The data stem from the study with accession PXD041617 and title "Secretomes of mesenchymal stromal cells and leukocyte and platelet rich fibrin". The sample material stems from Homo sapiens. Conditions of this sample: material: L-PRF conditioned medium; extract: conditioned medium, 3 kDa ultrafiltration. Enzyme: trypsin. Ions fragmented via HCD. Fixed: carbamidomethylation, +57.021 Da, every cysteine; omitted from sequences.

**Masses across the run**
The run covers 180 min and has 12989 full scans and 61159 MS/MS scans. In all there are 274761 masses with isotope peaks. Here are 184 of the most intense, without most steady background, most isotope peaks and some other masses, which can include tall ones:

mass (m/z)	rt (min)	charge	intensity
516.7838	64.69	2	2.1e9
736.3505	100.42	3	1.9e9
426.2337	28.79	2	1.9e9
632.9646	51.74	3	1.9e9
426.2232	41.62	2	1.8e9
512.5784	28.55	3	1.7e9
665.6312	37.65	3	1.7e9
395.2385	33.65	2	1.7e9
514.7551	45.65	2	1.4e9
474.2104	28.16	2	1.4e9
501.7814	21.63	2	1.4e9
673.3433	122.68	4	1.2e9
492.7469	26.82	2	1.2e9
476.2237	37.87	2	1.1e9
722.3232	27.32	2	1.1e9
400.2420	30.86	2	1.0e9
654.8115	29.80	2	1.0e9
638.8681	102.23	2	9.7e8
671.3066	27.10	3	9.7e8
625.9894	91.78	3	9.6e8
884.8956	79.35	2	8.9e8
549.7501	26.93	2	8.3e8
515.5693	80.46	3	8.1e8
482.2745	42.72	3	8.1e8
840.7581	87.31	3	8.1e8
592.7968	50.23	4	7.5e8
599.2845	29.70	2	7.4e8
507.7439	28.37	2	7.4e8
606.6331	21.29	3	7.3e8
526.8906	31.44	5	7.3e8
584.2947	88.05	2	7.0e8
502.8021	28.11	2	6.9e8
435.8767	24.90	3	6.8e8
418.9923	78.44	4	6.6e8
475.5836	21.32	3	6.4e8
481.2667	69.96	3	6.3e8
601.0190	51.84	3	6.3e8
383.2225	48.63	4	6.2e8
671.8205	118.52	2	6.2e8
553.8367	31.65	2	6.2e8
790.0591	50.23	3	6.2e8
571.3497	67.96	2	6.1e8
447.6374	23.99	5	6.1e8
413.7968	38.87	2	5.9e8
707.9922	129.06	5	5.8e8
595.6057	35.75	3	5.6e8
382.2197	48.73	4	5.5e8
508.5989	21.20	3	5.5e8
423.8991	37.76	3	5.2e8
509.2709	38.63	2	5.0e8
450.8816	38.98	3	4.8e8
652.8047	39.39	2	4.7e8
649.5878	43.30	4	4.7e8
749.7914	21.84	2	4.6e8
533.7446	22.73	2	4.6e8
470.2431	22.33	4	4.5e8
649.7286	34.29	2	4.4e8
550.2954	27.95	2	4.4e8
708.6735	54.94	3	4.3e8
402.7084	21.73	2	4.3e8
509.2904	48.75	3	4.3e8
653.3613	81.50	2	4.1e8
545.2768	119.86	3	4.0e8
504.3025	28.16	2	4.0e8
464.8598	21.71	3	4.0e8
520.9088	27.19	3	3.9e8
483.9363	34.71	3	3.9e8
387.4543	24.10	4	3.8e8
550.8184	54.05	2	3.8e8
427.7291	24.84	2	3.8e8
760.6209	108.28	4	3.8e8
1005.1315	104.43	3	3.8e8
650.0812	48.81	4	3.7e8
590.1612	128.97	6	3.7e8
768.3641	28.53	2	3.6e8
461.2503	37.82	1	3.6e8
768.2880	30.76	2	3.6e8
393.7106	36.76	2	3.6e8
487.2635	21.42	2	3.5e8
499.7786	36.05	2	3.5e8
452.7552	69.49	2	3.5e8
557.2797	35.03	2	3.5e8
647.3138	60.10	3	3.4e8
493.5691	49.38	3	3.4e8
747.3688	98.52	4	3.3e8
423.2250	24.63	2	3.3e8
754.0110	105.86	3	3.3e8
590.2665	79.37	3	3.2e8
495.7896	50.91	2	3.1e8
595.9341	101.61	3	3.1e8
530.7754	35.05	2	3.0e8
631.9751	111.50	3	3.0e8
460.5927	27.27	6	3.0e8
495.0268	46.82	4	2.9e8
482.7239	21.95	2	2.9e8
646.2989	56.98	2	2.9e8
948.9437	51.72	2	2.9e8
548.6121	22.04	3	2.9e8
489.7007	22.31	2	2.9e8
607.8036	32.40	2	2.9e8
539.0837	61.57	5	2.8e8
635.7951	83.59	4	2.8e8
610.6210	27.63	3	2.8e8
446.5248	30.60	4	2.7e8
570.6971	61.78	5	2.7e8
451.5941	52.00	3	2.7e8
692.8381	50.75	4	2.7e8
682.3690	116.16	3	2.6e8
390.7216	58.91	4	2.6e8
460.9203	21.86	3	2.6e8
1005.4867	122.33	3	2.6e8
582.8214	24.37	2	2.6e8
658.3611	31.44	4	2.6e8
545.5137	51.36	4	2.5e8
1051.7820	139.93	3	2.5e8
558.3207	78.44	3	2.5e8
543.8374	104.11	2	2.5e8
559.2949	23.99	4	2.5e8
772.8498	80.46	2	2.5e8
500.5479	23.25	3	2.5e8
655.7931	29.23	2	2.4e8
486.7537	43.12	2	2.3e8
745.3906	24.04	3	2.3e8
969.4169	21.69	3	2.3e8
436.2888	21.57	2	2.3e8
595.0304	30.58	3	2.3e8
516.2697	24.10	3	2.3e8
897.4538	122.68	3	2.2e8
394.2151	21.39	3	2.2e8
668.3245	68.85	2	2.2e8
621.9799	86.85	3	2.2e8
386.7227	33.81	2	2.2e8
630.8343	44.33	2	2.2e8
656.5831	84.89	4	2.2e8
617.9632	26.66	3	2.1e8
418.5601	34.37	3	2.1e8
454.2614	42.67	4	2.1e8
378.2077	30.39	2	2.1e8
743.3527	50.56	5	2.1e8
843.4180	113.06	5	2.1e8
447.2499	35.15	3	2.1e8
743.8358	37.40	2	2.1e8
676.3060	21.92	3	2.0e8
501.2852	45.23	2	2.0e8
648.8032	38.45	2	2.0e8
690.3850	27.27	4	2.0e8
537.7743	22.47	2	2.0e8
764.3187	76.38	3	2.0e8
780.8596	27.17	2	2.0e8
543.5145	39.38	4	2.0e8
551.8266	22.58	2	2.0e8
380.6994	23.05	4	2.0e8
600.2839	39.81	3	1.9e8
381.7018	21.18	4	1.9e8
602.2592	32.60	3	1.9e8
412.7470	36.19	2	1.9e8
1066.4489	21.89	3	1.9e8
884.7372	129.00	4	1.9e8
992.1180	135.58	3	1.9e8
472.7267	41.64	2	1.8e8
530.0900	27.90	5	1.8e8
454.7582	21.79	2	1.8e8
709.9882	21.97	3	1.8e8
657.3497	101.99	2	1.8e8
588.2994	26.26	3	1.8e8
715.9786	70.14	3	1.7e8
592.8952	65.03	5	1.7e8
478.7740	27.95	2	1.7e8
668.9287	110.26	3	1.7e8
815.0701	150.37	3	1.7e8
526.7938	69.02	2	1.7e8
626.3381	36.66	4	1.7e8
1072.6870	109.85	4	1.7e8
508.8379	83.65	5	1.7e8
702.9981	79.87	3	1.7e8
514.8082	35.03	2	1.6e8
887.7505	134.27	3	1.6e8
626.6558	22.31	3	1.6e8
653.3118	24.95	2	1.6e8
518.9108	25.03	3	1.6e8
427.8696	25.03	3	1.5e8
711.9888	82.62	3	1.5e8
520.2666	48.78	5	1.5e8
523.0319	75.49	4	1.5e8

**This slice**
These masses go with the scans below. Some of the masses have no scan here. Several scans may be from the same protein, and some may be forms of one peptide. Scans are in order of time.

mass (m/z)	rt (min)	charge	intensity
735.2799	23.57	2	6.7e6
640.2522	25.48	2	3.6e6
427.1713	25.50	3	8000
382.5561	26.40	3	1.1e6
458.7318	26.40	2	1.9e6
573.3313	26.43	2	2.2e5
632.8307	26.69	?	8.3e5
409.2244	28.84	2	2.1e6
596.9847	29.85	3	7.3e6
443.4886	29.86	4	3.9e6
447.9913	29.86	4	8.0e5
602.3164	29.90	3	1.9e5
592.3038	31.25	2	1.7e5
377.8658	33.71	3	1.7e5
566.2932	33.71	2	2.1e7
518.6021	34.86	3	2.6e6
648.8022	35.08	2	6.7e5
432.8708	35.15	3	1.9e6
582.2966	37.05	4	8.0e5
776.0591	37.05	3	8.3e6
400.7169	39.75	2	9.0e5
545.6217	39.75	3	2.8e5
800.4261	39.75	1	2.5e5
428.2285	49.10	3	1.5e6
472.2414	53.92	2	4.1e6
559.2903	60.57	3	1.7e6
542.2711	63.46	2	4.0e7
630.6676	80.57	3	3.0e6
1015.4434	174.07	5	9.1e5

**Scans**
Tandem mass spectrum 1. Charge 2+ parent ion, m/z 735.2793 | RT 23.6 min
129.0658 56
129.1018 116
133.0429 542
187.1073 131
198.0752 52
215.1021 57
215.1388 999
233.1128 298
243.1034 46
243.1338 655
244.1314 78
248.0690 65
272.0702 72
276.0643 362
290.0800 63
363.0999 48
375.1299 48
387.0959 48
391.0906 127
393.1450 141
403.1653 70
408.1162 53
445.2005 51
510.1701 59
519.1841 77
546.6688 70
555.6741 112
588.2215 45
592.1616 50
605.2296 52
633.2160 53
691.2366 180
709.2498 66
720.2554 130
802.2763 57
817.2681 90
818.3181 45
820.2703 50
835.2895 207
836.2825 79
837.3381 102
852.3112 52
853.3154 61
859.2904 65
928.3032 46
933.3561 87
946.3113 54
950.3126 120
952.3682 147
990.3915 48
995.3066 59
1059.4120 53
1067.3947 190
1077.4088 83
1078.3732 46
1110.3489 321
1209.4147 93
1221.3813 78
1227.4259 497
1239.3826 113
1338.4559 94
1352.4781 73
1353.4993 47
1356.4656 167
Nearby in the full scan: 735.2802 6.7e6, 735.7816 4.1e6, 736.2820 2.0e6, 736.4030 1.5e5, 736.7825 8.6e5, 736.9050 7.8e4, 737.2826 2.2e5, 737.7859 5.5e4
What each peak is: 233.1128 [y2]; 393.1450 [y3]; 709.2498 [y7]; 837.3381 [y8]; 952.3682 [y9]; 1067.3947 [y10]; 1227.4259 [y11]; 1356.4656 [y12]; 243.1338 [b2]; 403.1653 [b3]; 633.2160 [b5]; 933.3561 [b8]; 990.3915 [b9]; 1077.4088 [b10]; 1352.4781 [b12]; 215.1021 [y2-H2O]; 375.1299 [y3-H2O]; 519.1841 [y5-H2O]; 691.2366 [y7-H2O]; 1209.4147 [y11-H2O]; 1338.4559 [y12-H2O]; 1059.4120 [b10-H2O]; 215.1388 [a2]; 244.1314 [int DK]; 248.0690 [int SC]; 272.0702 [int EC-H2O]; 276.0643 [int CD]; 290.0800 [int EC]; 363.0999 [int SCD]; 391.0906 [int CDD]; 133.0429 [imm C(cam)]
Peptide: IECDDKGDGSCDV
Match confidence: high
Alternatives: none found

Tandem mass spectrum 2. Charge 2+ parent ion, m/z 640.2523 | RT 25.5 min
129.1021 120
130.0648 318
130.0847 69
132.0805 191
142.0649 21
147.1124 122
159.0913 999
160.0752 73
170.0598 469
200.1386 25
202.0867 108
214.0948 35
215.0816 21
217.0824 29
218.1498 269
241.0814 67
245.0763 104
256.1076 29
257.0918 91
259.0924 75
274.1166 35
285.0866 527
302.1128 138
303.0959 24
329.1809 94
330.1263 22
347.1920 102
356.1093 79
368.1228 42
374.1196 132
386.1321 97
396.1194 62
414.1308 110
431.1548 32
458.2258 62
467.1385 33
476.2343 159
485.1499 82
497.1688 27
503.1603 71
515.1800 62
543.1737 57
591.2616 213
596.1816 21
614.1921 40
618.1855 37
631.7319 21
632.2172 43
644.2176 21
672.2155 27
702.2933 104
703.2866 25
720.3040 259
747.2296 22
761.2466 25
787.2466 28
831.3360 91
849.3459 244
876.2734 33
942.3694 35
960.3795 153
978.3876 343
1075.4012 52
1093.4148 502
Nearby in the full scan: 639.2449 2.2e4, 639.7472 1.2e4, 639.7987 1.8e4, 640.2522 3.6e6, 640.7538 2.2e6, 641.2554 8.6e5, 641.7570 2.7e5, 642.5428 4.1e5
What each peak is: 147.1124 [y1]; 218.1498 [y2]; 347.1920 [y3]; 476.2343 [y4]; 591.2616 [y5]; 720.3040 [y6]; 849.3459 [y7]; 978.3876 [y8]; 1093.4148 [y9]; 302.1128 [b2]; 431.1548 [b3]; 129.1021 [y1-H2O]; 130.0847 [y1-NH3]; 200.1386 [y2-H2O]; 329.1809 [y3-H2O]; 458.2258 [y4-H2O]; 702.2933 [y6-H2O]; 831.3360 [y7-H2O]; 960.3795 [y8-H2O]; 1075.4012 [y9-H2O]; 274.1166 [a2]; 631.7319 [precursor-NH3²⁺]; 217.0824 [int DE-CO]; 241.0814 [int EE-H2O]; 245.0763 [int DE]; 259.0924 [int EE]; 330.1263 [int EEA]; 356.1093 [int DEE-H2O]; 374.1196 [int DEE]; 503.1603 [int DEEE]; 159.0913 [imm W]
Peptide: WDEEEDEEAK
Match confidence: high
Alternatives: none found

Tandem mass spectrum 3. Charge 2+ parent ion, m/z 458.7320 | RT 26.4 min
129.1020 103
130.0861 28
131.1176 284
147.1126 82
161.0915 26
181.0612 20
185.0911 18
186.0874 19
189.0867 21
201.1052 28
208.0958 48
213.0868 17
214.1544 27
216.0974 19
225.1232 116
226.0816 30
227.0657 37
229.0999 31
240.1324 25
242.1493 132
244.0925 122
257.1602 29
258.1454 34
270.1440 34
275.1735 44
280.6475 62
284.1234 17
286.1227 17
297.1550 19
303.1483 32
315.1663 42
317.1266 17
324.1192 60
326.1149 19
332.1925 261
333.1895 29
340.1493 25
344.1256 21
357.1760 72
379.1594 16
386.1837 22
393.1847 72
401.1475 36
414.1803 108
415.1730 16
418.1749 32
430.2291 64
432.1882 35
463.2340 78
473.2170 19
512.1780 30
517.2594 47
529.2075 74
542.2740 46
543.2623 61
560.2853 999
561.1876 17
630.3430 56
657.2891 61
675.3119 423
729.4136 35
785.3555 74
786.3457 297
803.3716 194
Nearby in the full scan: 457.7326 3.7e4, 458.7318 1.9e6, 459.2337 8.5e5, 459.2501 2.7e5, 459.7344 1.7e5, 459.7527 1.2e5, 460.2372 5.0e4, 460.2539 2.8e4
What each peak is: 147.1126 [y1]; 275.1735 [y2]; 332.1925 [y3]; 463.2340 [y4]; 560.2853 [y5]; 280.6475 [y5²⁺]; 675.3119 [y6]; 803.3716 [y7]; 242.1493 [b2]; 357.1760 [b3]; 129.1020 [y1-H2O]; 130.0861 [y1-NH3]; 257.1602 [y2-H2O]; 258.1454 [y2-NH3]; 315.1663 [y3-NH3]; 543.2623 [y5-NH3]; 785.3555 [y7-H2O]; 786.3457 [y7-NH3]; 393.1847 [y7-H2O²⁺]; 225.1232 [b2-NH3]; 340.1493 [b3-NH3]; 214.1544 [a2]; 185.0911 [int DP-CO]; 186.0874 [int GQ]; 201.1052 [int PM-CO]; 213.0868 [int DP]; 216.0974 [int QD-CO]; 229.0999 [int PM]; 244.0925 [int QD]; 286.1227 [int PMG]; 317.1266 [int MGQ]; 344.1256 [int DPM]; 401.1475 [int DPMG]; 414.1803 [int PMGQ]
Peptide: IQDPMGQK
Match confidence: high
Alternatives: none found

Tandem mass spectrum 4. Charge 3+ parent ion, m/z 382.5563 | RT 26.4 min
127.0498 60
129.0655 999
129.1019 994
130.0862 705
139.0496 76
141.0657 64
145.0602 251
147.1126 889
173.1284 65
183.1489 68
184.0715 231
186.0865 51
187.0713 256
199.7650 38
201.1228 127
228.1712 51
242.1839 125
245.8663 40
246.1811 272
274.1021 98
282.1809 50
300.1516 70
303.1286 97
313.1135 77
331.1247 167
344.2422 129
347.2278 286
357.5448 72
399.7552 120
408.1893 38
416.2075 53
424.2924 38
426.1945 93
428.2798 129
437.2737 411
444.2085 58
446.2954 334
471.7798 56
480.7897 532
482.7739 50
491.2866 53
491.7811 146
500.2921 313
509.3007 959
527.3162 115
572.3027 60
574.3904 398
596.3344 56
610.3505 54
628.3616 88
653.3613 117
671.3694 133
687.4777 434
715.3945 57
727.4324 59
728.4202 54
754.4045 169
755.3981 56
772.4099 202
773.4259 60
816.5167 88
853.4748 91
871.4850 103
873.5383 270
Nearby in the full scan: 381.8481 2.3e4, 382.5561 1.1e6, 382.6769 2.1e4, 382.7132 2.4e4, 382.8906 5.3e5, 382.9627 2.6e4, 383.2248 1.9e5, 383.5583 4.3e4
What each peak is: 147.1126 [y1]; 246.1811 [y2]; 347.2278 [y3]; 446.2954 [y4]; 574.3904 [y5]; 687.4777 [y6]; 344.2422 [y6²⁺]; 816.5167 [y7]; 873.5383 [y8]; 437.2737 [y8²⁺]; 480.7897 [y9²⁺]; 509.3007 [y10²⁺]; 129.0655 [b2]; 186.0865 [b3]; 129.1019 [y1-H2O]; 130.0862 [y1-NH3]; 228.1712 [y2-H2O]; 399.7552 [y7-H2O²⁺]; 471.7798 [y9-H2O²⁺]; 500.2921 [y10-H2O²⁺]; 127.0498 [int GS-H2O]; 145.0602 [int GS]; 173.1284 [int VT-CO]; 187.0713 [int GE]; 201.1228 [int VT]; 242.1839 [int LK]; 274.1021 [int SGE]; 331.1247 [int GSGE]
Peptide: GAGSGELKVTVK
Match confidence: high
Alternatives: none found

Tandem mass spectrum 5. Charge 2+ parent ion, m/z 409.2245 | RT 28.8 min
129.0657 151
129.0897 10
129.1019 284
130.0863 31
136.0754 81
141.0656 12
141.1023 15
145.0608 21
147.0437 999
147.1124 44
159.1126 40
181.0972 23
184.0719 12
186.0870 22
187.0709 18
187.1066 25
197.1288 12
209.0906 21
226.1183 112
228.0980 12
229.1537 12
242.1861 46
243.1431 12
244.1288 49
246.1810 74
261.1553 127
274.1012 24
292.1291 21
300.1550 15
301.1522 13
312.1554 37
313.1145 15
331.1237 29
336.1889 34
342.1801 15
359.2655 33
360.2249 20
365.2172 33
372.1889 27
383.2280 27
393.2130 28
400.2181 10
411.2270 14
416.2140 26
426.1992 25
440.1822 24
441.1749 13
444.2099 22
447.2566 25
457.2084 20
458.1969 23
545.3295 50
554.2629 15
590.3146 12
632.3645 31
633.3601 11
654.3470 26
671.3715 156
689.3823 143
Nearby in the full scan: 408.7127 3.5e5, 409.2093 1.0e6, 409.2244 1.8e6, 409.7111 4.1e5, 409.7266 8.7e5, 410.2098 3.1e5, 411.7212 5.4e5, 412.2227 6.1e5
Relative to scan 4, the neutral mass is about 328.21 Da lighter. Recurring here: that scan's b2 and b3. Shifted by that mass: that scan's y5 to 246.1810 (y2 here), y6 to 359.2655 (y3 here), y8 to 545.3295 (y5 here).
What each peak is: 246.1810 [y2]; 359.2655 [y3]; 545.3295 [y5]; 632.3645 [y6]; 689.3823 [y7]; 129.0657 [b2]; 186.0870 [b3]; 229.1537 [y2-NH3]; 671.3715 [y7-H2O]; 336.1889 [y7-H2O²⁺]; 441.1749 [b6-H2O]; 400.2181 [precursor-H2O²⁺]; 274.1012 [int SGE]; 300.1550 [int GEL]; 331.1237 [int GSGE]
Peptide: GAGSGELKV
Match confidence: high
Alternatives: none found

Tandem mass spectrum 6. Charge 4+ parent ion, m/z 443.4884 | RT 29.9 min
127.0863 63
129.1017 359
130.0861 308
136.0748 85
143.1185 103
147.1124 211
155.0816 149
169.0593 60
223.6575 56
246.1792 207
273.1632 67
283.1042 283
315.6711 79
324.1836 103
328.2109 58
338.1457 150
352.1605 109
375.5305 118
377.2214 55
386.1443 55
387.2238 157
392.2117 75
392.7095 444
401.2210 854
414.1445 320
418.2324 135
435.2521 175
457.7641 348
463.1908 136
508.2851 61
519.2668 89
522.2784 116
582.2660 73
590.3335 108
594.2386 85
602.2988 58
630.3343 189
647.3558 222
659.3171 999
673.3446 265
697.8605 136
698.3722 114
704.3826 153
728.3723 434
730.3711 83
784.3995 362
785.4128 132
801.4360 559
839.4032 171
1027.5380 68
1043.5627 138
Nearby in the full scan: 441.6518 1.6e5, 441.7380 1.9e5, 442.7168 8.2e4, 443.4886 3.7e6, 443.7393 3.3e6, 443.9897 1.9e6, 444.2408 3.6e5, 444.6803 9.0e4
What each peak is: 147.1124 [y1]; 246.1792 [y2]; 377.2214 [y3]; 728.3723 [y7]; 590.3335 [b5]; 647.3558 [b6]; 324.1836 [b6²⁺]; 801.4360 [b8]; 401.2210 [b8²⁺]; 457.7641 [b9²⁺]; 1043.5627 [b10]; 522.2784 [b10²⁺]; 697.8605 [b14²⁺]; 129.1017 [y1-H2O]; 130.0861 [y1-NH3]; 839.4032 [y8-H2O]; 630.3343 [b6-NH3]; 315.6711 [b6-NH3²⁺]; 784.3995 [b8-NH3]; 392.2117 [b8-H2O²⁺]; 392.7095 [b8-NH3²⁺]; 127.0863 [int GP-CO]; 155.0816 [int GP]; 352.1605 [int PT(-h2o)GN]; 582.2660 [int PT(-h2o)GNMV]; 136.0748 [imm Y]
Peptide: KARAYGPGIEPT(-h2o)GNMVK
Match confidence: fairly high
Alternatives: none found

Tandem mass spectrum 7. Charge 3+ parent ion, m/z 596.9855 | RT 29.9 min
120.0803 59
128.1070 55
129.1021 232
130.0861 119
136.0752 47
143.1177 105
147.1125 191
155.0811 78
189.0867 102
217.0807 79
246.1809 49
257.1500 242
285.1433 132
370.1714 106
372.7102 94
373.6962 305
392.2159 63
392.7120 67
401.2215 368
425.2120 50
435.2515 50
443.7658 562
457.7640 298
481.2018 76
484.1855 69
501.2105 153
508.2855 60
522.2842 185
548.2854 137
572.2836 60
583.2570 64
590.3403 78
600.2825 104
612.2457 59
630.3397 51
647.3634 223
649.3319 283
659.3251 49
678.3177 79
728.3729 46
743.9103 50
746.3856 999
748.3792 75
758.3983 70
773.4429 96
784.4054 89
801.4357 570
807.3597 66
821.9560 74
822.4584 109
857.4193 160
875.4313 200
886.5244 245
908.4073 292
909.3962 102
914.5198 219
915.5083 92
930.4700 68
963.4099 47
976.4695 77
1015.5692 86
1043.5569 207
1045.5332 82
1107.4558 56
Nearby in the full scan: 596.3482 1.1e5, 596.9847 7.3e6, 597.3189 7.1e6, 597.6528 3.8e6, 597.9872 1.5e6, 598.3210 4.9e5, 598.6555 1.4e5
Relative to scan 6, this peptide measures about 18.01 Da heavier. Shared peaks include scan 6's b6, b8, b8²⁺, b9²⁺, b10, b10²⁺, y1 and y2. Shifted by that mass: that scan's y7 to 746.3856.
What each peak is: 147.1125 [y1]; 246.1809 [y2]; 548.2854 [y5]; 649.3319 [y6]; 746.3856 [y7]; 373.6962 [y7²⁺]; 875.4313 [y8]; 1045.5332 [y10]; 590.3403 [b5]; 647.3634 [b6]; 372.7102 [b7²⁺]; 801.4357 [b8]; 401.2215 [b8²⁺]; 914.5198 [b9]; 457.7640 [b9²⁺]; 1043.5569 [b10]; 522.2842 [b10²⁺]; 129.1021 [y1-H2O]; 130.0861 [y1-NH3]; 728.3729 [y7-H2O]; 857.4193 [y8-H2O]; 630.3397 [b6-NH3]; 784.4054 [b8-NH3]; 392.2159 [b8-H2O²⁺]; 392.7120 [b8-NH3²⁺]; 773.4429 [a8]; 886.5244 [a9]; 1015.5692 [a10]; 155.0811 [int GP]; 370.1714 [int PTGN]; 501.2105 [int PTGNM]; 600.2825 [int PTGNMV]; 136.0752 [imm Y]
Peptide: KARAYGPGIEPTGNMVK
Match confidence: high
Alternatives: none found

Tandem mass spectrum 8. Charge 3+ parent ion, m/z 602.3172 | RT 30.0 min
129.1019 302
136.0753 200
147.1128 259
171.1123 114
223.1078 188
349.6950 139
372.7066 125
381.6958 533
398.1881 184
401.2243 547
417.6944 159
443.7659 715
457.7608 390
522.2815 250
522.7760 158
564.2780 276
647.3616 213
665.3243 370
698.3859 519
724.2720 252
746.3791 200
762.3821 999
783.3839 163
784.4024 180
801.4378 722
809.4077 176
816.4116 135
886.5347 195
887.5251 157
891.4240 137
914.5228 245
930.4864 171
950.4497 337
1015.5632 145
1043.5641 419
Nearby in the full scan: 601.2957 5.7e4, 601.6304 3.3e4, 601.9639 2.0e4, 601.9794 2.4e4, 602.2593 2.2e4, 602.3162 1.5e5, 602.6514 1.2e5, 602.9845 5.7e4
Against scan 7, the neutral mass is about 16.00 Da heavier. Shared peaks include scan 7's b7²⁺, b8, b8²⁺, b9, b9²⁺, b10, b10²⁺ and y1. Moved by the same mass, divided by the ion's charge: that scan's y5 to 564.2780, y6 to 665.3243, y7 to 762.3821, y7²⁺ to 381.6958, y8 to 891.4240.
What each peak is: 147.1128 [y1]; 564.2780 [y5]; 665.3243 [y6]; 762.3821 [y7]; 381.6958 [y7²⁺]; 891.4240 [y8]; 647.3616 [b6]; 372.7066 [b7²⁺]; 801.4378 [b8]; 401.2243 [b8²⁺]; 914.5228 [b9]; 457.7608 [b9²⁺]; 1043.5641 [b10]; 522.2815 [b10²⁺]; 129.1019 [y1-H2O]; 698.3859 [y7-CH4SO]; 349.6950 [y7-CH4SO²⁺]; 784.4024 [b8-NH3]; 1015.5632 [a10]; 171.1123 [int GI]; 136.0753 [imm Y]
Peptide: KARAYGPGIEPTGNM(ox)VK
Match confidence: high
Alternatives: none found

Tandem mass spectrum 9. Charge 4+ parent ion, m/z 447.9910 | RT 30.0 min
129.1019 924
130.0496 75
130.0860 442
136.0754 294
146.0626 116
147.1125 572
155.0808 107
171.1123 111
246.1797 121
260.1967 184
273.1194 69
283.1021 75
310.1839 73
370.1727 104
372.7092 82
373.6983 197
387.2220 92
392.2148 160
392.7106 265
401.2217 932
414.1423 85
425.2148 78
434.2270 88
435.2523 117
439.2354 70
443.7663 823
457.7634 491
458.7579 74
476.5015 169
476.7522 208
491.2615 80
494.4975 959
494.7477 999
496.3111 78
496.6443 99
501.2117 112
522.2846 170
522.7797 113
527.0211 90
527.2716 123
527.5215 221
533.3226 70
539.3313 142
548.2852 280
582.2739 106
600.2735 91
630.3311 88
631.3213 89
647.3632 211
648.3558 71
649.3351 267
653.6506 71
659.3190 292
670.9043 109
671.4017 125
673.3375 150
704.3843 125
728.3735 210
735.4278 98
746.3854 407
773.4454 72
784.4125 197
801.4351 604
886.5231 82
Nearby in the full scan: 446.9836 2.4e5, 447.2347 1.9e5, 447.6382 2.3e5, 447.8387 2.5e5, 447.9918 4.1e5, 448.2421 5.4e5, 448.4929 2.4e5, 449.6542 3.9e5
The same neutral mass as scan 7, at another charge and at about the same time. Shared peaks include that scan's b9²⁺, b10²⁺, y1, y2, y5, y6, y7 and y7²⁺.
What each peak is: 147.1125 [y1]; 246.1797 [y2]; 491.2615 [y4]; 548.2852 [y5]; 649.3351 [y6]; 746.3854 [y7]; 373.6983 [y7²⁺]; 647.3632 [b6]; 372.7092 [b7²⁺]; 801.4351 [b8]; 401.2217 [b8²⁺]; 457.7634 [b9²⁺]; 522.2846 [b10²⁺]; 129.1019 [y1-H2O]; 130.0860 [y1-NH3]; 631.3213 [y6-H2O]; 728.3735 [y7-H2O]; 630.3311 [b6-NH3]; 784.4125 [b8-NH3]; 392.2148 [b8-H2O²⁺]; 392.7106 [b8-NH3²⁺]; 773.4454 [a8]; 155.0808 [int GP]; 171.1123 [int GI]; 273.1194 [int TGN]; 370.1727 [int PTGN]; 501.2117 [int PTGNM]; 136.0754 [imm Y]
Peptide: KARAYGPGIEPTGNMVK
Match confidence: high
Alternatives: none found

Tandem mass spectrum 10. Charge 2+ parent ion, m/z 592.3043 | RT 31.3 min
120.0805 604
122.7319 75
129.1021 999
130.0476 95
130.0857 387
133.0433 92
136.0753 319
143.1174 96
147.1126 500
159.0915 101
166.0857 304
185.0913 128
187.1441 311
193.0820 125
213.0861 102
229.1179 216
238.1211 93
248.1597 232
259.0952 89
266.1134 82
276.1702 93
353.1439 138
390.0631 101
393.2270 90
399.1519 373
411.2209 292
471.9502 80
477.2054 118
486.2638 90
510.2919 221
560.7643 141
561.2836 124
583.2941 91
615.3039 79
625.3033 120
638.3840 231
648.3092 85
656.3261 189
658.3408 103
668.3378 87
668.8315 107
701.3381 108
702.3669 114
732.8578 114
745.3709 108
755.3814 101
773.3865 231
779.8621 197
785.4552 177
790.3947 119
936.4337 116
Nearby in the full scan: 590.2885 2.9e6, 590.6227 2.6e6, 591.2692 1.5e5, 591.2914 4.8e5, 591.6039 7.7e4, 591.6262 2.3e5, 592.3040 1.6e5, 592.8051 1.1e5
What each peak is: 147.1126 [y1]; 248.1597 [y2]; 411.2209 [y3]; 510.2919 [y4]; 638.3840 [y5]; 785.4552 [y6]; 393.2270 [y6²⁺]; 486.2638 [y8²⁺]; 213.0861 [b2]; 399.1519 [b4]; 773.3865 [b7]; 936.4337 [b8]; 129.1021 [y1-H2O]; 130.0857 [y1-NH3]; 266.1134 [b3-H2O]; 755.3814 [b7-H2O]; 185.0913 [a2]; 583.2941 [precursor-H2O²⁺]; 276.1702 [int FK]; 120.0805 [imm F]; 136.0753 [imm Y]
Peptide: ET(-h2o)ADFKVYTK
Match confidence: medium
Alternatives: E(-h2o)TADFKVYTK (very low)

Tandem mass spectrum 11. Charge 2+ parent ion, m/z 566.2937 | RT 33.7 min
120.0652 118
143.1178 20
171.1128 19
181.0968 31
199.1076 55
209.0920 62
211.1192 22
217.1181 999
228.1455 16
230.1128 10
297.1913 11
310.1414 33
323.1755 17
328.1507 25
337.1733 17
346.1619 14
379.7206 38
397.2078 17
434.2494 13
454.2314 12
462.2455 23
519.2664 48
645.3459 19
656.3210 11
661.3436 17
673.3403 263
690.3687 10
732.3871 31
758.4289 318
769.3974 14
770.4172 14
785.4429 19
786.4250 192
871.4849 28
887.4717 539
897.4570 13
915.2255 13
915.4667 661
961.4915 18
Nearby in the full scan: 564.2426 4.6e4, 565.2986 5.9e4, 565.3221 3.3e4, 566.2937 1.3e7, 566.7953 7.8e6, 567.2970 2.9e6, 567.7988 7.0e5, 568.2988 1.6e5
What each peak is: 120.0652 [y1]; 217.1181 [y2]; 346.1619 [y3]; 228.1455 [b2]; 462.2455 [b4]; 519.2664 [b5]; 673.3403 [b7]; 337.1733 [b7²⁺]; 786.4250 [b8]; 915.4667 [b9]; 199.1076 [y2-H2O]; 328.1507 [y3-H2O]; 211.1192 [b2-NH3]; 769.3974 [b8-NH3]; 897.4570 [b9-H2O]; 434.2494 [a4]; 645.3459 [a7]; 758.4289 [a8]; 887.4717 [a9]; 143.1178 [int GI-CO]; 171.1128 [int GI]; 397.2078 [int PGIE]
Peptide: ARAYGPGIEPT
Match confidence: high
Alternatives: none found

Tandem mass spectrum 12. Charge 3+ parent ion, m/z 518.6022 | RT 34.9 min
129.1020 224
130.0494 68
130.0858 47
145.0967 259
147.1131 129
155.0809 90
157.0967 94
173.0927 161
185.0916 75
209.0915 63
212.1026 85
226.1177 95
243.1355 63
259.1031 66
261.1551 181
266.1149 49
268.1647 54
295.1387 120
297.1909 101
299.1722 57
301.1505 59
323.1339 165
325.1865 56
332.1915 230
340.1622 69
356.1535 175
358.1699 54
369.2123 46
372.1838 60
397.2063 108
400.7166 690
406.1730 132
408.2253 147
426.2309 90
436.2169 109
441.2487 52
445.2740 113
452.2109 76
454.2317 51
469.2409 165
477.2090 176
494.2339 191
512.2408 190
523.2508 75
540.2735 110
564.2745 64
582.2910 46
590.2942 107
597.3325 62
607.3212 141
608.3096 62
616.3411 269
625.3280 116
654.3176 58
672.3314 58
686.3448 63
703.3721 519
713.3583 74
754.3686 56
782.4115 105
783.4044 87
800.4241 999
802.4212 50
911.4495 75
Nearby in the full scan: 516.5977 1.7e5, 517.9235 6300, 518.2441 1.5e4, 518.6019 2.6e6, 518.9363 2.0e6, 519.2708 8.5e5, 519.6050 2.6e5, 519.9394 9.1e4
What each peak is: 147.1131 [y1]; 261.1551 [y2]; 332.1915 [y3]; 445.2740 [y4]; 616.3411 [y6]; 703.3721 [y7]; 800.4241 [y8]; 400.7166 [y8²⁺]; 173.0927 [b2]; 301.1505 [b3]; 358.1699 [b4]; 512.2408 [b6]; 625.3280 [b7]; 754.3686 [b8]; 129.1020 [y1-H2O]; 130.0858 [y1-NH3]; 686.3448 [y7-NH3]; 782.4115 [y8-H2O]; 783.4044 [y8-NH3]; 911.4495 [y9-H2O]; 590.2942 [y12-NH3²⁺]; 155.0809 [b2-H2O]; 340.1622 [b4-H2O]; 494.2339 [b6-H2O]; 607.3212 [b7-H2O]; 608.3096 [b7-NH3]; 145.0967 [a2]; 597.3325 [a7]; 157.0967 [int PS-CO]; 185.0916 [int PS]; 212.1026 [int GPG]; 243.1355 [int LE]; 259.1031 [int SGN]; 268.1647 [int PGL]; 299.1722 [int NIA]; 325.1865 [int GPGL]; 356.1535 [int PSGN]; 372.1838 [int SGNI]; 397.2063 [int PGLE]; 469.2409 [int PSGNI]; 540.2735 [int PSGNIA]
Peptide: TAQGPGLEPSGNIANK
Match confidence: high
Alternatives: none found

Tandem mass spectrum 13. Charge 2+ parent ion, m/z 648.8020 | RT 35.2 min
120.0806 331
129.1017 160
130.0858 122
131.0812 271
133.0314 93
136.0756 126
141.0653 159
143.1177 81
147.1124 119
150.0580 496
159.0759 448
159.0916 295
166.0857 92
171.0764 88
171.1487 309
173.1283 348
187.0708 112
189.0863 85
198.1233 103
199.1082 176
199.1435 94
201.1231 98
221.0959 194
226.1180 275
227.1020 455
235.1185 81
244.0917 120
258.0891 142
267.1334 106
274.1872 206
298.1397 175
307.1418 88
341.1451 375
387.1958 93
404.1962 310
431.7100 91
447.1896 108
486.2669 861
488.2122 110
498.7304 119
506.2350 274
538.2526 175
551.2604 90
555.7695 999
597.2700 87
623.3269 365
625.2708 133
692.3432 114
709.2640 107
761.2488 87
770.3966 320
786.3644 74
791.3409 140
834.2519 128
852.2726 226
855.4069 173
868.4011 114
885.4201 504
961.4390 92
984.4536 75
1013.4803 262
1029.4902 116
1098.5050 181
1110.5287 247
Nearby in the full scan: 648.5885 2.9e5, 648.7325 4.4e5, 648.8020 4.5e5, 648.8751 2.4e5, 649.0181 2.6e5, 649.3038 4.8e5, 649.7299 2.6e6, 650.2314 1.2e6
What each peak is: 274.1872 [y2]; 486.2669 [y4]; 623.3269 [y5]; 770.3966 [y6]; 885.4201 [y7]; 1013.4803 [y8]; 1110.5287 [y9]; 555.7695 [y9²⁺]; 187.0708 [b2]; 868.4011 [y7-NH3]; 498.7304 [y8-NH3²⁺]; 159.0759 [a2]; 341.1451 [int PQD]; 488.2122 [int PQDF]; 625.2708 [int PQDFH]; 120.0806 [imm F]
Peptide: DAPQDFHPDRV
Match confidence: high
Alternatives: none found

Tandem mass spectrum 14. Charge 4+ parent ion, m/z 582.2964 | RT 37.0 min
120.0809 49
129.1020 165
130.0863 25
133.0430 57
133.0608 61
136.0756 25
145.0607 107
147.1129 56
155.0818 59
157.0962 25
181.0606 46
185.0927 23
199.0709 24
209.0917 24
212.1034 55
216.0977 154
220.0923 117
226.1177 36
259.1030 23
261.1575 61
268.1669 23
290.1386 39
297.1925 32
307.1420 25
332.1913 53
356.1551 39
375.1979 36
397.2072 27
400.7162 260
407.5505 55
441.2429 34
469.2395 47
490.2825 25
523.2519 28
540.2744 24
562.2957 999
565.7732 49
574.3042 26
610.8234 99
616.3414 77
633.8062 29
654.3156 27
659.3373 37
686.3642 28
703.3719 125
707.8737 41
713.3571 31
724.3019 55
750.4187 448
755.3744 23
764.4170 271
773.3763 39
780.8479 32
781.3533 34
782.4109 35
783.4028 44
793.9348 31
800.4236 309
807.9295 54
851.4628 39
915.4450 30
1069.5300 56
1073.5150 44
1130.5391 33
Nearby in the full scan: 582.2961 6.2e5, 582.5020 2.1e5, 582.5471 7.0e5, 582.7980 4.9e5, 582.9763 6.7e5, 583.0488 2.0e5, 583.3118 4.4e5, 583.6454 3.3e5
Compared with scan 12, this peptide measures about 772.37 Da heavier. Recurring here: that scan's y1, y2, y3, y6, y7, y8 and y8²⁺. Shifted by that mass: that scan's b3 to 1073.5150 (b11 here), b4 to 1130.5391 (b12 here).
What each peak is: 147.1129 [y1]; 261.1575 [y2]; 332.1913 [y3]; 616.3414 [y6]; 703.3719 [y7]; 800.4236 [y8]; 400.7162 [y8²⁺]; 216.0977 [b2]; 773.3763 [b8]; 1073.5150 [b11]; 1130.5391 [b12]; 565.7732 [b12²⁺]; 129.1020 [y1-H2O]; 130.0863 [y1-NH3]; 782.4109 [y8-H2O]; 783.4028 [y8-NH3]; 199.0709 [b2-NH3]; 755.3744 [b8-H2O]; 633.8062 [b14-H2O²⁺]; 212.1034 [int GPG]; 259.1030 [int SGN]; 268.1669 [int PGL]; 356.1551 [int PSGN]; 397.2072 [int PGLE]; 469.2395 [int PSGNI]; 540.2744 [int PSGNIA]
Peptide: SQGDASKVTAQGPGLEPSGNIANK
Match confidence: fairly high
Alternatives: none found

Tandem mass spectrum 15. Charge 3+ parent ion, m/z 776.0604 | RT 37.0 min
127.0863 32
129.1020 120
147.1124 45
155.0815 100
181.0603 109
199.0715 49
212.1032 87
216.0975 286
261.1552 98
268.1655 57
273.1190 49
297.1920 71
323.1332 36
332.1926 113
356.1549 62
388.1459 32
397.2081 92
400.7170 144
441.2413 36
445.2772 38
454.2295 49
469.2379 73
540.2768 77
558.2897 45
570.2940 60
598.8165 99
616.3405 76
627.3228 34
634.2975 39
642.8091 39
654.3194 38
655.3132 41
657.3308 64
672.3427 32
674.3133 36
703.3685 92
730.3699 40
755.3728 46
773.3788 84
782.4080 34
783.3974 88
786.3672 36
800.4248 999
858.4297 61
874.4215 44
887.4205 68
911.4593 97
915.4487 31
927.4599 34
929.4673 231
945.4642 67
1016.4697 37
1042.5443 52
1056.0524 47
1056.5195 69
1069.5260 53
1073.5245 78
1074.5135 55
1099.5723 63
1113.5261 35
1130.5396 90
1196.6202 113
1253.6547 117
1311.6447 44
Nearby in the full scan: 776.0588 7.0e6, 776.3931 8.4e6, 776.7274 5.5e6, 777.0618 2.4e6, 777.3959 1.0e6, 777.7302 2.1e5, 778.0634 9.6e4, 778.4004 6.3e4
Same neutral mass as scan 14, in a different charge state and at about the same time. Shared peaks include scan 14's b12, y1, y2, y3, y6, y7, y8 and y8²⁺.
What each peak is: 147.1124 [y1]; 261.1552 [y2]; 332.1926 [y3]; 445.2772 [y4]; 616.3405 [y6]; 703.3685 [y7]; 800.4248 [y8]; 400.7170 [y8²⁺]; 929.4673 [y9]; 1042.5443 [y10]; 1099.5723 [y11]; 1196.6202 [y12]; 598.8165 [y12²⁺]; 1253.6547 [y13]; 627.3228 [y13²⁺]; 1056.0524 [y22²⁺]; 216.0975 [b2]; 273.1190 [b3]; 388.1459 [b4]; 674.3133 [b7]; 773.3788 [b8]; 874.4215 [b9]; 945.4642 [b10]; 1073.5245 [b11]; 1130.5396 [b12]; 642.8091 [b14²⁺]; 129.1020 [y1-H2O]; 782.4080 [y8-H2O]; 783.3974 [y8-NH3]; 911.4593 [y9-H2O]; 199.0715 [b2-NH3]; 755.3728 [b8-H2O]; 927.4599 [b10-H2O]; 1113.5261 [b12-NH3]; 634.2975 [b14-NH3²⁺]; 127.0863 [int GP-CO]; 155.0815 [int GP]; 212.1032 [int GPG]; 268.1655 [int PGL]; 356.1549 [int PSGN]; 397.2081 [int PGLE]; 469.2379 [int PSGNI]; 540.2768 [int PSGNIA]
Peptide: SQGDASKVTAQGPGLEPSGNIANK
Match confidence: high
Alternatives: none found

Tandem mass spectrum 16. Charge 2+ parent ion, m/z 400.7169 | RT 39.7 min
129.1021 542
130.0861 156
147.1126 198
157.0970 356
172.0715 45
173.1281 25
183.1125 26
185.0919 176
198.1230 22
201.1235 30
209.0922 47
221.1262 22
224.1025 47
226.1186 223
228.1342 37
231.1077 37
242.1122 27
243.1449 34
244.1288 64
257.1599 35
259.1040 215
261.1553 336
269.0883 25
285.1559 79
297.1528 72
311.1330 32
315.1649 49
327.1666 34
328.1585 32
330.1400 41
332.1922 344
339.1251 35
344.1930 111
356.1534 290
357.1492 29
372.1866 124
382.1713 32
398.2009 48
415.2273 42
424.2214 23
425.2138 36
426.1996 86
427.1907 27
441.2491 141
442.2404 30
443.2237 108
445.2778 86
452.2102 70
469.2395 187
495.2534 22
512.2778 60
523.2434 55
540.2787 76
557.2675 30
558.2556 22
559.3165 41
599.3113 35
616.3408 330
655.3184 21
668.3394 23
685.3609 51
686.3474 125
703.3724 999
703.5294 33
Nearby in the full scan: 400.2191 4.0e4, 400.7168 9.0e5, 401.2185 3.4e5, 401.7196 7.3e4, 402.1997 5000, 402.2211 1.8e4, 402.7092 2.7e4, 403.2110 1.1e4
Against scan 12, this peptide measures about 753.37 Da lighter. The peaks in common include that scan's y1, y2, y3, y4, y6 and y7.
What each peak is: 147.1126 [y1]; 261.1553 [y2]; 332.1922 [y3]; 445.2778 [y4]; 559.3165 [y5]; 616.3408 [y6]; 703.3724 [y7]; 185.0919 [b2]; 242.1122 [b3]; 356.1534 [b4]; 469.2395 [b5]; 540.2787 [b6]; 129.1021 [y1-H2O]; 130.0861 [y1-NH3]; 243.1449 [y2-H2O]; 244.1288 [y2-NH3]; 315.1649 [y3-NH3]; 599.3113 [y6-NH3]; 685.3609 [y7-H2O]; 686.3474 [y7-NH3]; 224.1025 [b3-H2O]; 452.2102 [b5-NH3]; 157.0970 [a2]; 328.1585 [a4]; 172.0715 [int GN]; 228.1342 [int NI]; 259.1040 [int SGN]; 285.1559 [int GNI]; 372.1866 [int SGNI]
Peptide: PSGNIANK
Match confidence: high
Alternatives: none found

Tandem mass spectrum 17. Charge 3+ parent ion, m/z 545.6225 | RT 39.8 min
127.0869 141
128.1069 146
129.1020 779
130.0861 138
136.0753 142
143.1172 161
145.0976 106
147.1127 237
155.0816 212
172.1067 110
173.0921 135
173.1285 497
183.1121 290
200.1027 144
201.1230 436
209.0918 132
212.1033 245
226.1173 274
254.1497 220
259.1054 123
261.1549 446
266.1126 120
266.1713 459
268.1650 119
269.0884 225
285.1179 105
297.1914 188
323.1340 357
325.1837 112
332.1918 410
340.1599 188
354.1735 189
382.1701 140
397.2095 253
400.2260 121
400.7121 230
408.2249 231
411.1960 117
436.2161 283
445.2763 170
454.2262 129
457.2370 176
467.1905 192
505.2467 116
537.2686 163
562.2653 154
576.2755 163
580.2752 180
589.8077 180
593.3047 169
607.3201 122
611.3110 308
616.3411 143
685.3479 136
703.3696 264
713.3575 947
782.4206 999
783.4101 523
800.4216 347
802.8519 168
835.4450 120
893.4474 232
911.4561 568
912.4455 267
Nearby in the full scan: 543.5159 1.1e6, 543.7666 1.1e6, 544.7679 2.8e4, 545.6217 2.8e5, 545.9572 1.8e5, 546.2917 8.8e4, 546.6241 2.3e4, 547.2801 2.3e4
Relative to scan 12, the neutral mass is about 81.06 Da heavier. Recurring here: scan 12's y1, y2, y3, y4, y6, y7, y8 and y8²⁺.
What each peak is: 147.1127 [y1]; 261.1549 [y2]; 332.1918 [y3]; 445.2763 [y4]; 616.3411 [y6]; 703.3696 [y7]; 800.4216 [y8]; 400.7121 [y8²⁺]; 911.4561 [y9]; 589.8077 [y12²⁺]; 201.1230 [b2]; 457.2370 [b5]; 611.3110 [b7]; 129.1020 [y1-H2O]; 130.0861 [y1-NH3]; 782.4206 [y8-H2O]; 783.4101 [y8-NH3]; 893.4474 [y9-H2O]; 183.1121 [b2-H2O]; 254.1497 [b3-H2O]; 537.2686 [b6-NH3]; 593.3047 [b7-H2O]; 173.1285 [a2]; 127.0869 [int GP-CO]; 145.0976 [int TA-CO]; 155.0816 [int GP]; 172.1067 [int AQ-CO]; 173.0921 [int TA]; 200.1027 [int AQ]; 209.0918 [int E(-h2o)P]; 212.1033 [int GPG]; 268.1650 [int PGL]; 325.1837 [int GPGL]; 340.1599 [int QGPG]; 354.1735 [int AQGP]
Peptide: VTAQGPGLE(-h2o)PSGNIANK
Match confidence: medium
Alternatives: VTAQGPGLEPS(-h2o)GNIANK (very low)

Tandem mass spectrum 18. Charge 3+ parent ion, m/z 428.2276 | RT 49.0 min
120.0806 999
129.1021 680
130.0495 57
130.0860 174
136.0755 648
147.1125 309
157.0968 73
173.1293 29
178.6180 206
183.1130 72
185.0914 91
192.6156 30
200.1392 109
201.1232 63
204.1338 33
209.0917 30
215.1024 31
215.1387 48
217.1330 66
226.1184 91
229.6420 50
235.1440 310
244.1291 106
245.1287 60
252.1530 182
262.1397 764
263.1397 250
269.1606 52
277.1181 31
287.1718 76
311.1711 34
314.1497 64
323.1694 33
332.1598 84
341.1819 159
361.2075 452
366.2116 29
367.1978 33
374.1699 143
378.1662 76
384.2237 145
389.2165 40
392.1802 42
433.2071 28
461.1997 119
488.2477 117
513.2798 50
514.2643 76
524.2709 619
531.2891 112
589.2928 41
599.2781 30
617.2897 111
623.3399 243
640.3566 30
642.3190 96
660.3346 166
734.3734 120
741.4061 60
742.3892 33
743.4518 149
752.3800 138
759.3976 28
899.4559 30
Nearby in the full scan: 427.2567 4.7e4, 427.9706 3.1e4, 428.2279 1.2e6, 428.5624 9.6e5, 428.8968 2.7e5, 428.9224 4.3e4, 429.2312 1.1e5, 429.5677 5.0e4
What each peak is: 147.1125 [y1]; 262.1397 [y2]; 361.2075 [y3]; 524.2709 [y4]; 623.3399 [y5]; 752.3800 [y6]; 899.4559 [y7]; 200.1392 [b2]; 287.1718 [b3]; 384.2237 [b4]; 192.6156 [b4²⁺]; 531.2891 [b5]; 660.3346 [b6]; 759.3976 [b7]; 129.1021 [y1-H2O]; 130.0860 [y1-NH3]; 244.1291 [y2-H2O]; 734.3734 [y6-H2O]; 183.1130 [b2-NH3]; 269.1606 [b3-H2O]; 366.2116 [b4-H2O]; 367.1978 [b4-NH3]; 513.2798 [b5-H2O]; 514.2643 [b5-NH3]; 642.3190 [b6-H2O]; 157.0968 [int SP-CO]; 185.0914 [int SP]; 215.1024 [int VD]; 217.1330 [int PF-CO]; 235.1440 [int VY-CO]; 245.1287 [int PF]; 263.1397 [int VY]; 277.1181 [int FE]; 314.1497 [int SPF-H2O]; 332.1598 [int SPF]; 374.1699 [int PFE]; 378.1662 [int YVD]; 392.1802 [int EVY]; 461.1997 [int SPFE]; 120.0806 [imm F]; 136.0755 [imm Y]
Peptide: AKSPFEVYVDK
Match confidence: high
Alternatives: none found

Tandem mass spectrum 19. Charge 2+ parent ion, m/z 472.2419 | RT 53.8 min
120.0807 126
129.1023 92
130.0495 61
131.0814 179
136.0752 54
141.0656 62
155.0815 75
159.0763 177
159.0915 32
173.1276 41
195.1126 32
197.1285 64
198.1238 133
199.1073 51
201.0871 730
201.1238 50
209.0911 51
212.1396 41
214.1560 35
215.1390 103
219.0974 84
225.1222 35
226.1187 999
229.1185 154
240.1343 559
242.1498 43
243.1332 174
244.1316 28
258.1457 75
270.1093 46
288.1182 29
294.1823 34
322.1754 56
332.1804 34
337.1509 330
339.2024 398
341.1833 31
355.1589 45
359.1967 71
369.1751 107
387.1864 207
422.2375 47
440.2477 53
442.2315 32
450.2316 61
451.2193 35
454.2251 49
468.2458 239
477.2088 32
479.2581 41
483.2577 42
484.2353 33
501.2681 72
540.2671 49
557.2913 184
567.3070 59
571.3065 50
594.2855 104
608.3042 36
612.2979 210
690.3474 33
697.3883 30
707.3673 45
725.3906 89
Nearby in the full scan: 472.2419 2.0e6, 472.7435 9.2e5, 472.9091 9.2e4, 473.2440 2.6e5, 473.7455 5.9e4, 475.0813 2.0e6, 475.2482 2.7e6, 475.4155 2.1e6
What each peak is: 219.0974 [y2]; 332.1804 [y3]; 557.2913 [y5]; 159.0763 [b2]; 258.1457 [b3]; 387.1864 [b4]; 484.2353 [b5]; 612.2979 [b6]; 201.0871 [y2-H2O]; 442.2315 [y4-H2O]; 540.2671 [y5-NH3]; 141.0656 [b2-H2O]; 240.1343 [b3-H2O]; 369.1751 [b4-H2O]; 594.2855 [b6-H2O]; 707.3673 [b7-H2O]; 131.0814 [a2]; 173.1276 [int TV-CO]; 198.1238 [int PQ-CO]; 201.1238 [int TV]; 214.1560 [int QL-CO]; 215.1390 [int LE-CO]; 225.1222 [int LE-H2O]; 226.1187 [int PQ]; 229.1185 [int VE]; 242.1498 [int QL]; 243.1332 [int LE]; 337.1509 [int EPQ-H2O]; 339.2024 [int PQL]; 355.1589 [int EPQ]; 468.2458 [int EPQL]
Peptide: GTVEPQLEA
Match confidence: high
Alternatives: none found

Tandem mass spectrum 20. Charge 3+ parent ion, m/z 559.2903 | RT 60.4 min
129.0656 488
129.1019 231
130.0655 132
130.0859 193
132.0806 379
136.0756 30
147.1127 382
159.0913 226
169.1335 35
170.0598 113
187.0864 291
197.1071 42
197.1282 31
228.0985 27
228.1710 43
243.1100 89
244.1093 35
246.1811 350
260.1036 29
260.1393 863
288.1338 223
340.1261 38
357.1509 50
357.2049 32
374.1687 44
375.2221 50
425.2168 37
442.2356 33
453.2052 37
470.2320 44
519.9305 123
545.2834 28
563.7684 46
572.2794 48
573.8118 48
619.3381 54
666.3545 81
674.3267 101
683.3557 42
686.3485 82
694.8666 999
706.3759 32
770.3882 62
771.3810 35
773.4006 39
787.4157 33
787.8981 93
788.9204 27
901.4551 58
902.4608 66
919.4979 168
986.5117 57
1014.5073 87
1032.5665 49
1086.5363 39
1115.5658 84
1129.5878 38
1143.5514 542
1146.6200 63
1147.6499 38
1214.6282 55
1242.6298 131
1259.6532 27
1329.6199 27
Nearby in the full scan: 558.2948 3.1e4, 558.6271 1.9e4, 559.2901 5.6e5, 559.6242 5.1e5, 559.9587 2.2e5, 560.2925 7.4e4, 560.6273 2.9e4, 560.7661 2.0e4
What each peak is: 147.1127 [y1]; 246.1811 [y2]; 375.2221 [y3]; 619.3381 [y5]; 706.3759 [y6]; 919.4979 [y8]; 1032.5665 [y9]; 1146.6200 [y10]; 573.8118 [y10²⁺]; 666.3545 [y12²⁺]; 694.8666 [y13²⁺]; 787.8981 [y14²⁺]; 288.1338 [b2]; 129.1019 [y1-H2O]; 130.0859 [y1-NH3]; 228.1710 [y2-H2O]; 902.4608 [y8-NH3]; 1129.5878 [y10-NH3]; 686.3485 [y13-NH3²⁺]; 260.1393 [a2]; 243.1100 [int QN]; 244.1093 [int WG]; 357.1509 [int GGQN]; 374.1687 [int PFE]; 159.0913 [imm W]
Peptide: TWGGQNIGRSPFEVK
Match confidence: high
Alternatives: none found

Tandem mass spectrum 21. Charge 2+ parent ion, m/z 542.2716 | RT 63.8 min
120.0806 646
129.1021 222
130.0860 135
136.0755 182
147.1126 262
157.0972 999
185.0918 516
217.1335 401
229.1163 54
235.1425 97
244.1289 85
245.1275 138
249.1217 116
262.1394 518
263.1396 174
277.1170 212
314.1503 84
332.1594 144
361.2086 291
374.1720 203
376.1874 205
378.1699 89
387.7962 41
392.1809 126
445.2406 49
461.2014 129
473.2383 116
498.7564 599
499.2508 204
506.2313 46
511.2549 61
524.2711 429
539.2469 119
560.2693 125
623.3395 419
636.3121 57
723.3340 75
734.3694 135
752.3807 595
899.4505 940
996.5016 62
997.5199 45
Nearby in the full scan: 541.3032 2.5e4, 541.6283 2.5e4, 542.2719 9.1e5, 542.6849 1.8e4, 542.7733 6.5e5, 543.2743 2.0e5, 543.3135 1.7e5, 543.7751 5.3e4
Relative to scan 18, this peptide measures about 199.13 Da lighter. Shared peaks include scan 18's y1, y2, y3, y4, y5, y6 and y7. Shifted by that mass: scan 18's b4 to 185.0918 (b2 here), b5 to 332.1594 (b3 here), b6 to 461.2014 (b4 here), b7 to 560.2693 (b5 here).
What each peak is: 147.1126 [y1]; 262.1394 [y2]; 361.2086 [y3]; 524.2711 [y4]; 623.3395 [y5]; 752.3807 [y6]; 899.4505 [y7]; 996.5016 [y8]; 498.7564 [y8²⁺]; 185.0918 [b2]; 332.1594 [b3]; 461.2014 [b4]; 560.2693 [b5]; 723.3340 [b6]; 129.1021 [y1-H2O]; 130.0860 [y1-NH3]; 244.1289 [y2-H2O]; 734.3694 [y6-H2O]; 314.1503 [b3-H2O]; 157.0972 [a2]; 217.1335 [int PF-CO]; 229.1163 [int EV]; 235.1425 [int VY-CO]; 245.1275 [int PF]; 249.1217 [int FE-CO]; 263.1396 [int VY]; 277.1170 [int FE]; 374.1720 [int PFE]; 376.1874 [int FEV]; 392.1809 [int EVY]; 473.2383 [int PFEV]; 539.2469 [int FEVY]; 120.0806 [imm F]; 136.0755 [imm Y]
Peptide: SPFEVYVDK
Match confidence: high
Alternatives: none found

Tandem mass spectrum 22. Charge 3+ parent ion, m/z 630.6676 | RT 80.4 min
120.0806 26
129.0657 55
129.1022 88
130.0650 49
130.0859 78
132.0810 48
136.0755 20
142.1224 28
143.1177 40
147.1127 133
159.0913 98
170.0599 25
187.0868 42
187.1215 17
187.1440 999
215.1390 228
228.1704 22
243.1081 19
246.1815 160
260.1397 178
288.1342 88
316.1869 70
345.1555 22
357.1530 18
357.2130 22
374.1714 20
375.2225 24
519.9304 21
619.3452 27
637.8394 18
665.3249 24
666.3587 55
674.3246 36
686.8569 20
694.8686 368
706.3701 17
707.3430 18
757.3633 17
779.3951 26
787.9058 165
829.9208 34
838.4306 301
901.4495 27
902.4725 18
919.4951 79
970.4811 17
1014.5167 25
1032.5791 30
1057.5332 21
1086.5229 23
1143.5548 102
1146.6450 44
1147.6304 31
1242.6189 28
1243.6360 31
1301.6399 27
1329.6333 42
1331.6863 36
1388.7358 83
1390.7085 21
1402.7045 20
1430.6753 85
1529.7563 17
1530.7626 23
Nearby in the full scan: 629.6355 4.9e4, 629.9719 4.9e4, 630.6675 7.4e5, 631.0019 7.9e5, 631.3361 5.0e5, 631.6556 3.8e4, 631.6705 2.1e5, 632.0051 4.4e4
Against scan 20, the neutral mass is about 214.13 Da heavier. Recurring here: that scan's y5, y6, y8, y9, y10, y12²⁺, y13²⁺ and y14²⁺.
What each peak is: 147.1127 [y1]; 246.1815 [y2]; 375.2225 [y3]; 619.3452 [y5]; 706.3701 [y6]; 919.4951 [y8]; 1032.5791 [y9]; 1146.6450 [y10]; 637.8394 [y11²⁺]; 1331.6863 [y12]; 666.3587 [y12²⁺]; 1388.7358 [y13]; 694.8686 [y13²⁺]; 787.9058 [y14²⁺]; 838.4306 [y15²⁺]; 215.1390 [b2]; 316.1869 [b3]; 129.1022 [y1-H2O]; 130.0859 [y1-NH3]; 228.1704 [y2-H2O]; 357.2130 [y3-H2O]; 902.4725 [y8-NH3]; 779.3951 [y14-NH3²⁺]; 829.9208 [y15-NH3²⁺]; 187.1440 [a2]; 243.1081 [int QN]; 260.1397 [int TW-CO]; 288.1342 [int TW]; 345.1555 [int TWG]; 357.1530 [int GGQN]; 374.1714 [int PFE]; 120.0806 [imm F]; 159.0913 [imm W]
Peptide: TITWGGQNIGRSPFEVK
Match confidence: high
Alternatives: none found

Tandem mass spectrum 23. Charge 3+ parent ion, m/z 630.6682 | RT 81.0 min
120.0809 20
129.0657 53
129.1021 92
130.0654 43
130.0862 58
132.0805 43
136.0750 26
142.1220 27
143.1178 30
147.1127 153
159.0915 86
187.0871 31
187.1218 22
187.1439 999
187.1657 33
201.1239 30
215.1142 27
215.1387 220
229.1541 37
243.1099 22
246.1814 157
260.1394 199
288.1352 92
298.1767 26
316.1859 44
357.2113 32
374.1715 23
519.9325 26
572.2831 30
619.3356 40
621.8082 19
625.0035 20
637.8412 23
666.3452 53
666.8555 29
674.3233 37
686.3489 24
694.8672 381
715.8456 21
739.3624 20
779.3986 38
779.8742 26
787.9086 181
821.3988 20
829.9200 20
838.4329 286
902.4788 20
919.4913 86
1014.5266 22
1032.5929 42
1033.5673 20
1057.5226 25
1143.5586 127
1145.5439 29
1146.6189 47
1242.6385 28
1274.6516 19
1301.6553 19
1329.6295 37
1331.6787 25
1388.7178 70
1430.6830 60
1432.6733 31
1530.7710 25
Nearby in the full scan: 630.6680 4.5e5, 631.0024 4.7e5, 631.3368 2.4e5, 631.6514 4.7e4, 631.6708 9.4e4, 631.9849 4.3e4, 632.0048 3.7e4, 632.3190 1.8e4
The same precursor as scan 22. Shared peaks include scan 22's y8, y9, y11²⁺, y12²⁺, y13, y13²⁺, y14²⁺ and y15²⁺.
What each peak is: 147.1127 [y1]; 246.1814 [y2]; 619.3356 [y5]; 919.4913 [y8]; 1032.5929 [y9]; 1146.6189 [y10]; 637.8412 [y11²⁺]; 666.3452 [y12²⁺]; 1388.7178 [y13]; 694.8672 [y13²⁺]; 787.9086 [y14²⁺]; 838.4329 [y15²⁺]; 215.1387 [b2]; 316.1859 [b3]; 129.1021 [y1-H2O]; 130.0862 [y1-NH3]; 229.1541 [y2-NH3]; 357.2113 [y3-H2O]; 902.4788 [y8-NH3]; 686.3489 [y13-NH3²⁺]; 779.3986 [y14-NH3²⁺]; 829.9200 [y15-NH3²⁺]; 298.1767 [b3-H2O]; 187.1439 [a2]; 625.0035 [precursor-NH3³⁺]; 215.1142 [int QN-CO]; 243.1099 [int QN]; 260.1394 [int TW-CO]; 288.1352 [int TW]; 374.1715 [int PFE]; 120.0809 [imm F]; 159.0915 [imm W]
Peptide: TITWGGQNIGRSPFEVK
Match confidence: high
Alternatives: none found

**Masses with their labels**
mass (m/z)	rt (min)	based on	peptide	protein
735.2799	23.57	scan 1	IECDDKGDGSCDV	FLNA (or a close relative)
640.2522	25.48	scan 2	WDEEEDEEAK	FLNA
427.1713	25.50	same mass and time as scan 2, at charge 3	WDEEEDEEAK	FLNA
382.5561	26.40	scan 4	GAGSGELKVTVK	FLNA (or a close relative)
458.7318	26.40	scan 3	IQDPMGQK	FLNA
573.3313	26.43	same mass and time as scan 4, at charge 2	GAGSGELKVTVK	FLNA (or a close relative)
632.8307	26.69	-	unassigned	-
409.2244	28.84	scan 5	GAGSGELKV	FLNA (or a close relative)
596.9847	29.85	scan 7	KARAYGPGIEPTGNMVK	FLNA
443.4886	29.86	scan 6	KARAYGPGIEPT(-h2o)GNMVK	FLNA
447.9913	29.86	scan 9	KARAYGPGIEPTGNMVK	FLNA
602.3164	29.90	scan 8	KARAYGPGIEPTGNM(ox)VK	FLNA
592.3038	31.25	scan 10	ET(-h2o)ADFKVYTK (site uncertain)	FLNA
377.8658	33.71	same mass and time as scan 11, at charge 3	ARAYGPGIEPT	FLNA
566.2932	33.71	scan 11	ARAYGPGIEPT	FLNA
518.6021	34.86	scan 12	TAQGPGLEPSGNIANK	FLNA
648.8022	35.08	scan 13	DAPQDFHPDRV	FLNA
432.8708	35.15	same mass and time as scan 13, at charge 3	DAPQDFHPDRV	FLNA
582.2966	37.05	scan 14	SQGDASKVTAQGPGLEPSGNIANK	FLNA
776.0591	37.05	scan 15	SQGDASKVTAQGPGLEPSGNIANK	FLNA
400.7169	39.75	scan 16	PSGNIANK	FLNA
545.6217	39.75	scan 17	VTAQGPGLE(-h2o)PSGNIANK (site uncertain)	FLNA
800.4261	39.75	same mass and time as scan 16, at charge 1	PSGNIANK	FLNA
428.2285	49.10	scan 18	AKSPFEVYVDK	FLNA
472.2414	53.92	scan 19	GTVEPQLEA	FLNA
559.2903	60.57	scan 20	TWGGQNIGRSPFEVK	FLNA
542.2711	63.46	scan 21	SPFEVYVDK	FLNA
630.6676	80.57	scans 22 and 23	TITWGGQNIGRSPFEVK	FLNA
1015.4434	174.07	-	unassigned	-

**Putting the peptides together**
- Scans 1, 2, 3, 4, 5, 6, 7, 8, 9, 10, 11, 12, 13, 14, 15, 16, 17, 18, 19, 20, 21, 22 and 23: 18 peptides of Filamin-A (FLNA, P21333). These scans cover residues 155-164, 283-299, 366-400, 420-436, 499-520, 553-569, 621-633 and 665-675 of its 2647 residues. 3 of the peptides could also come from a close relative.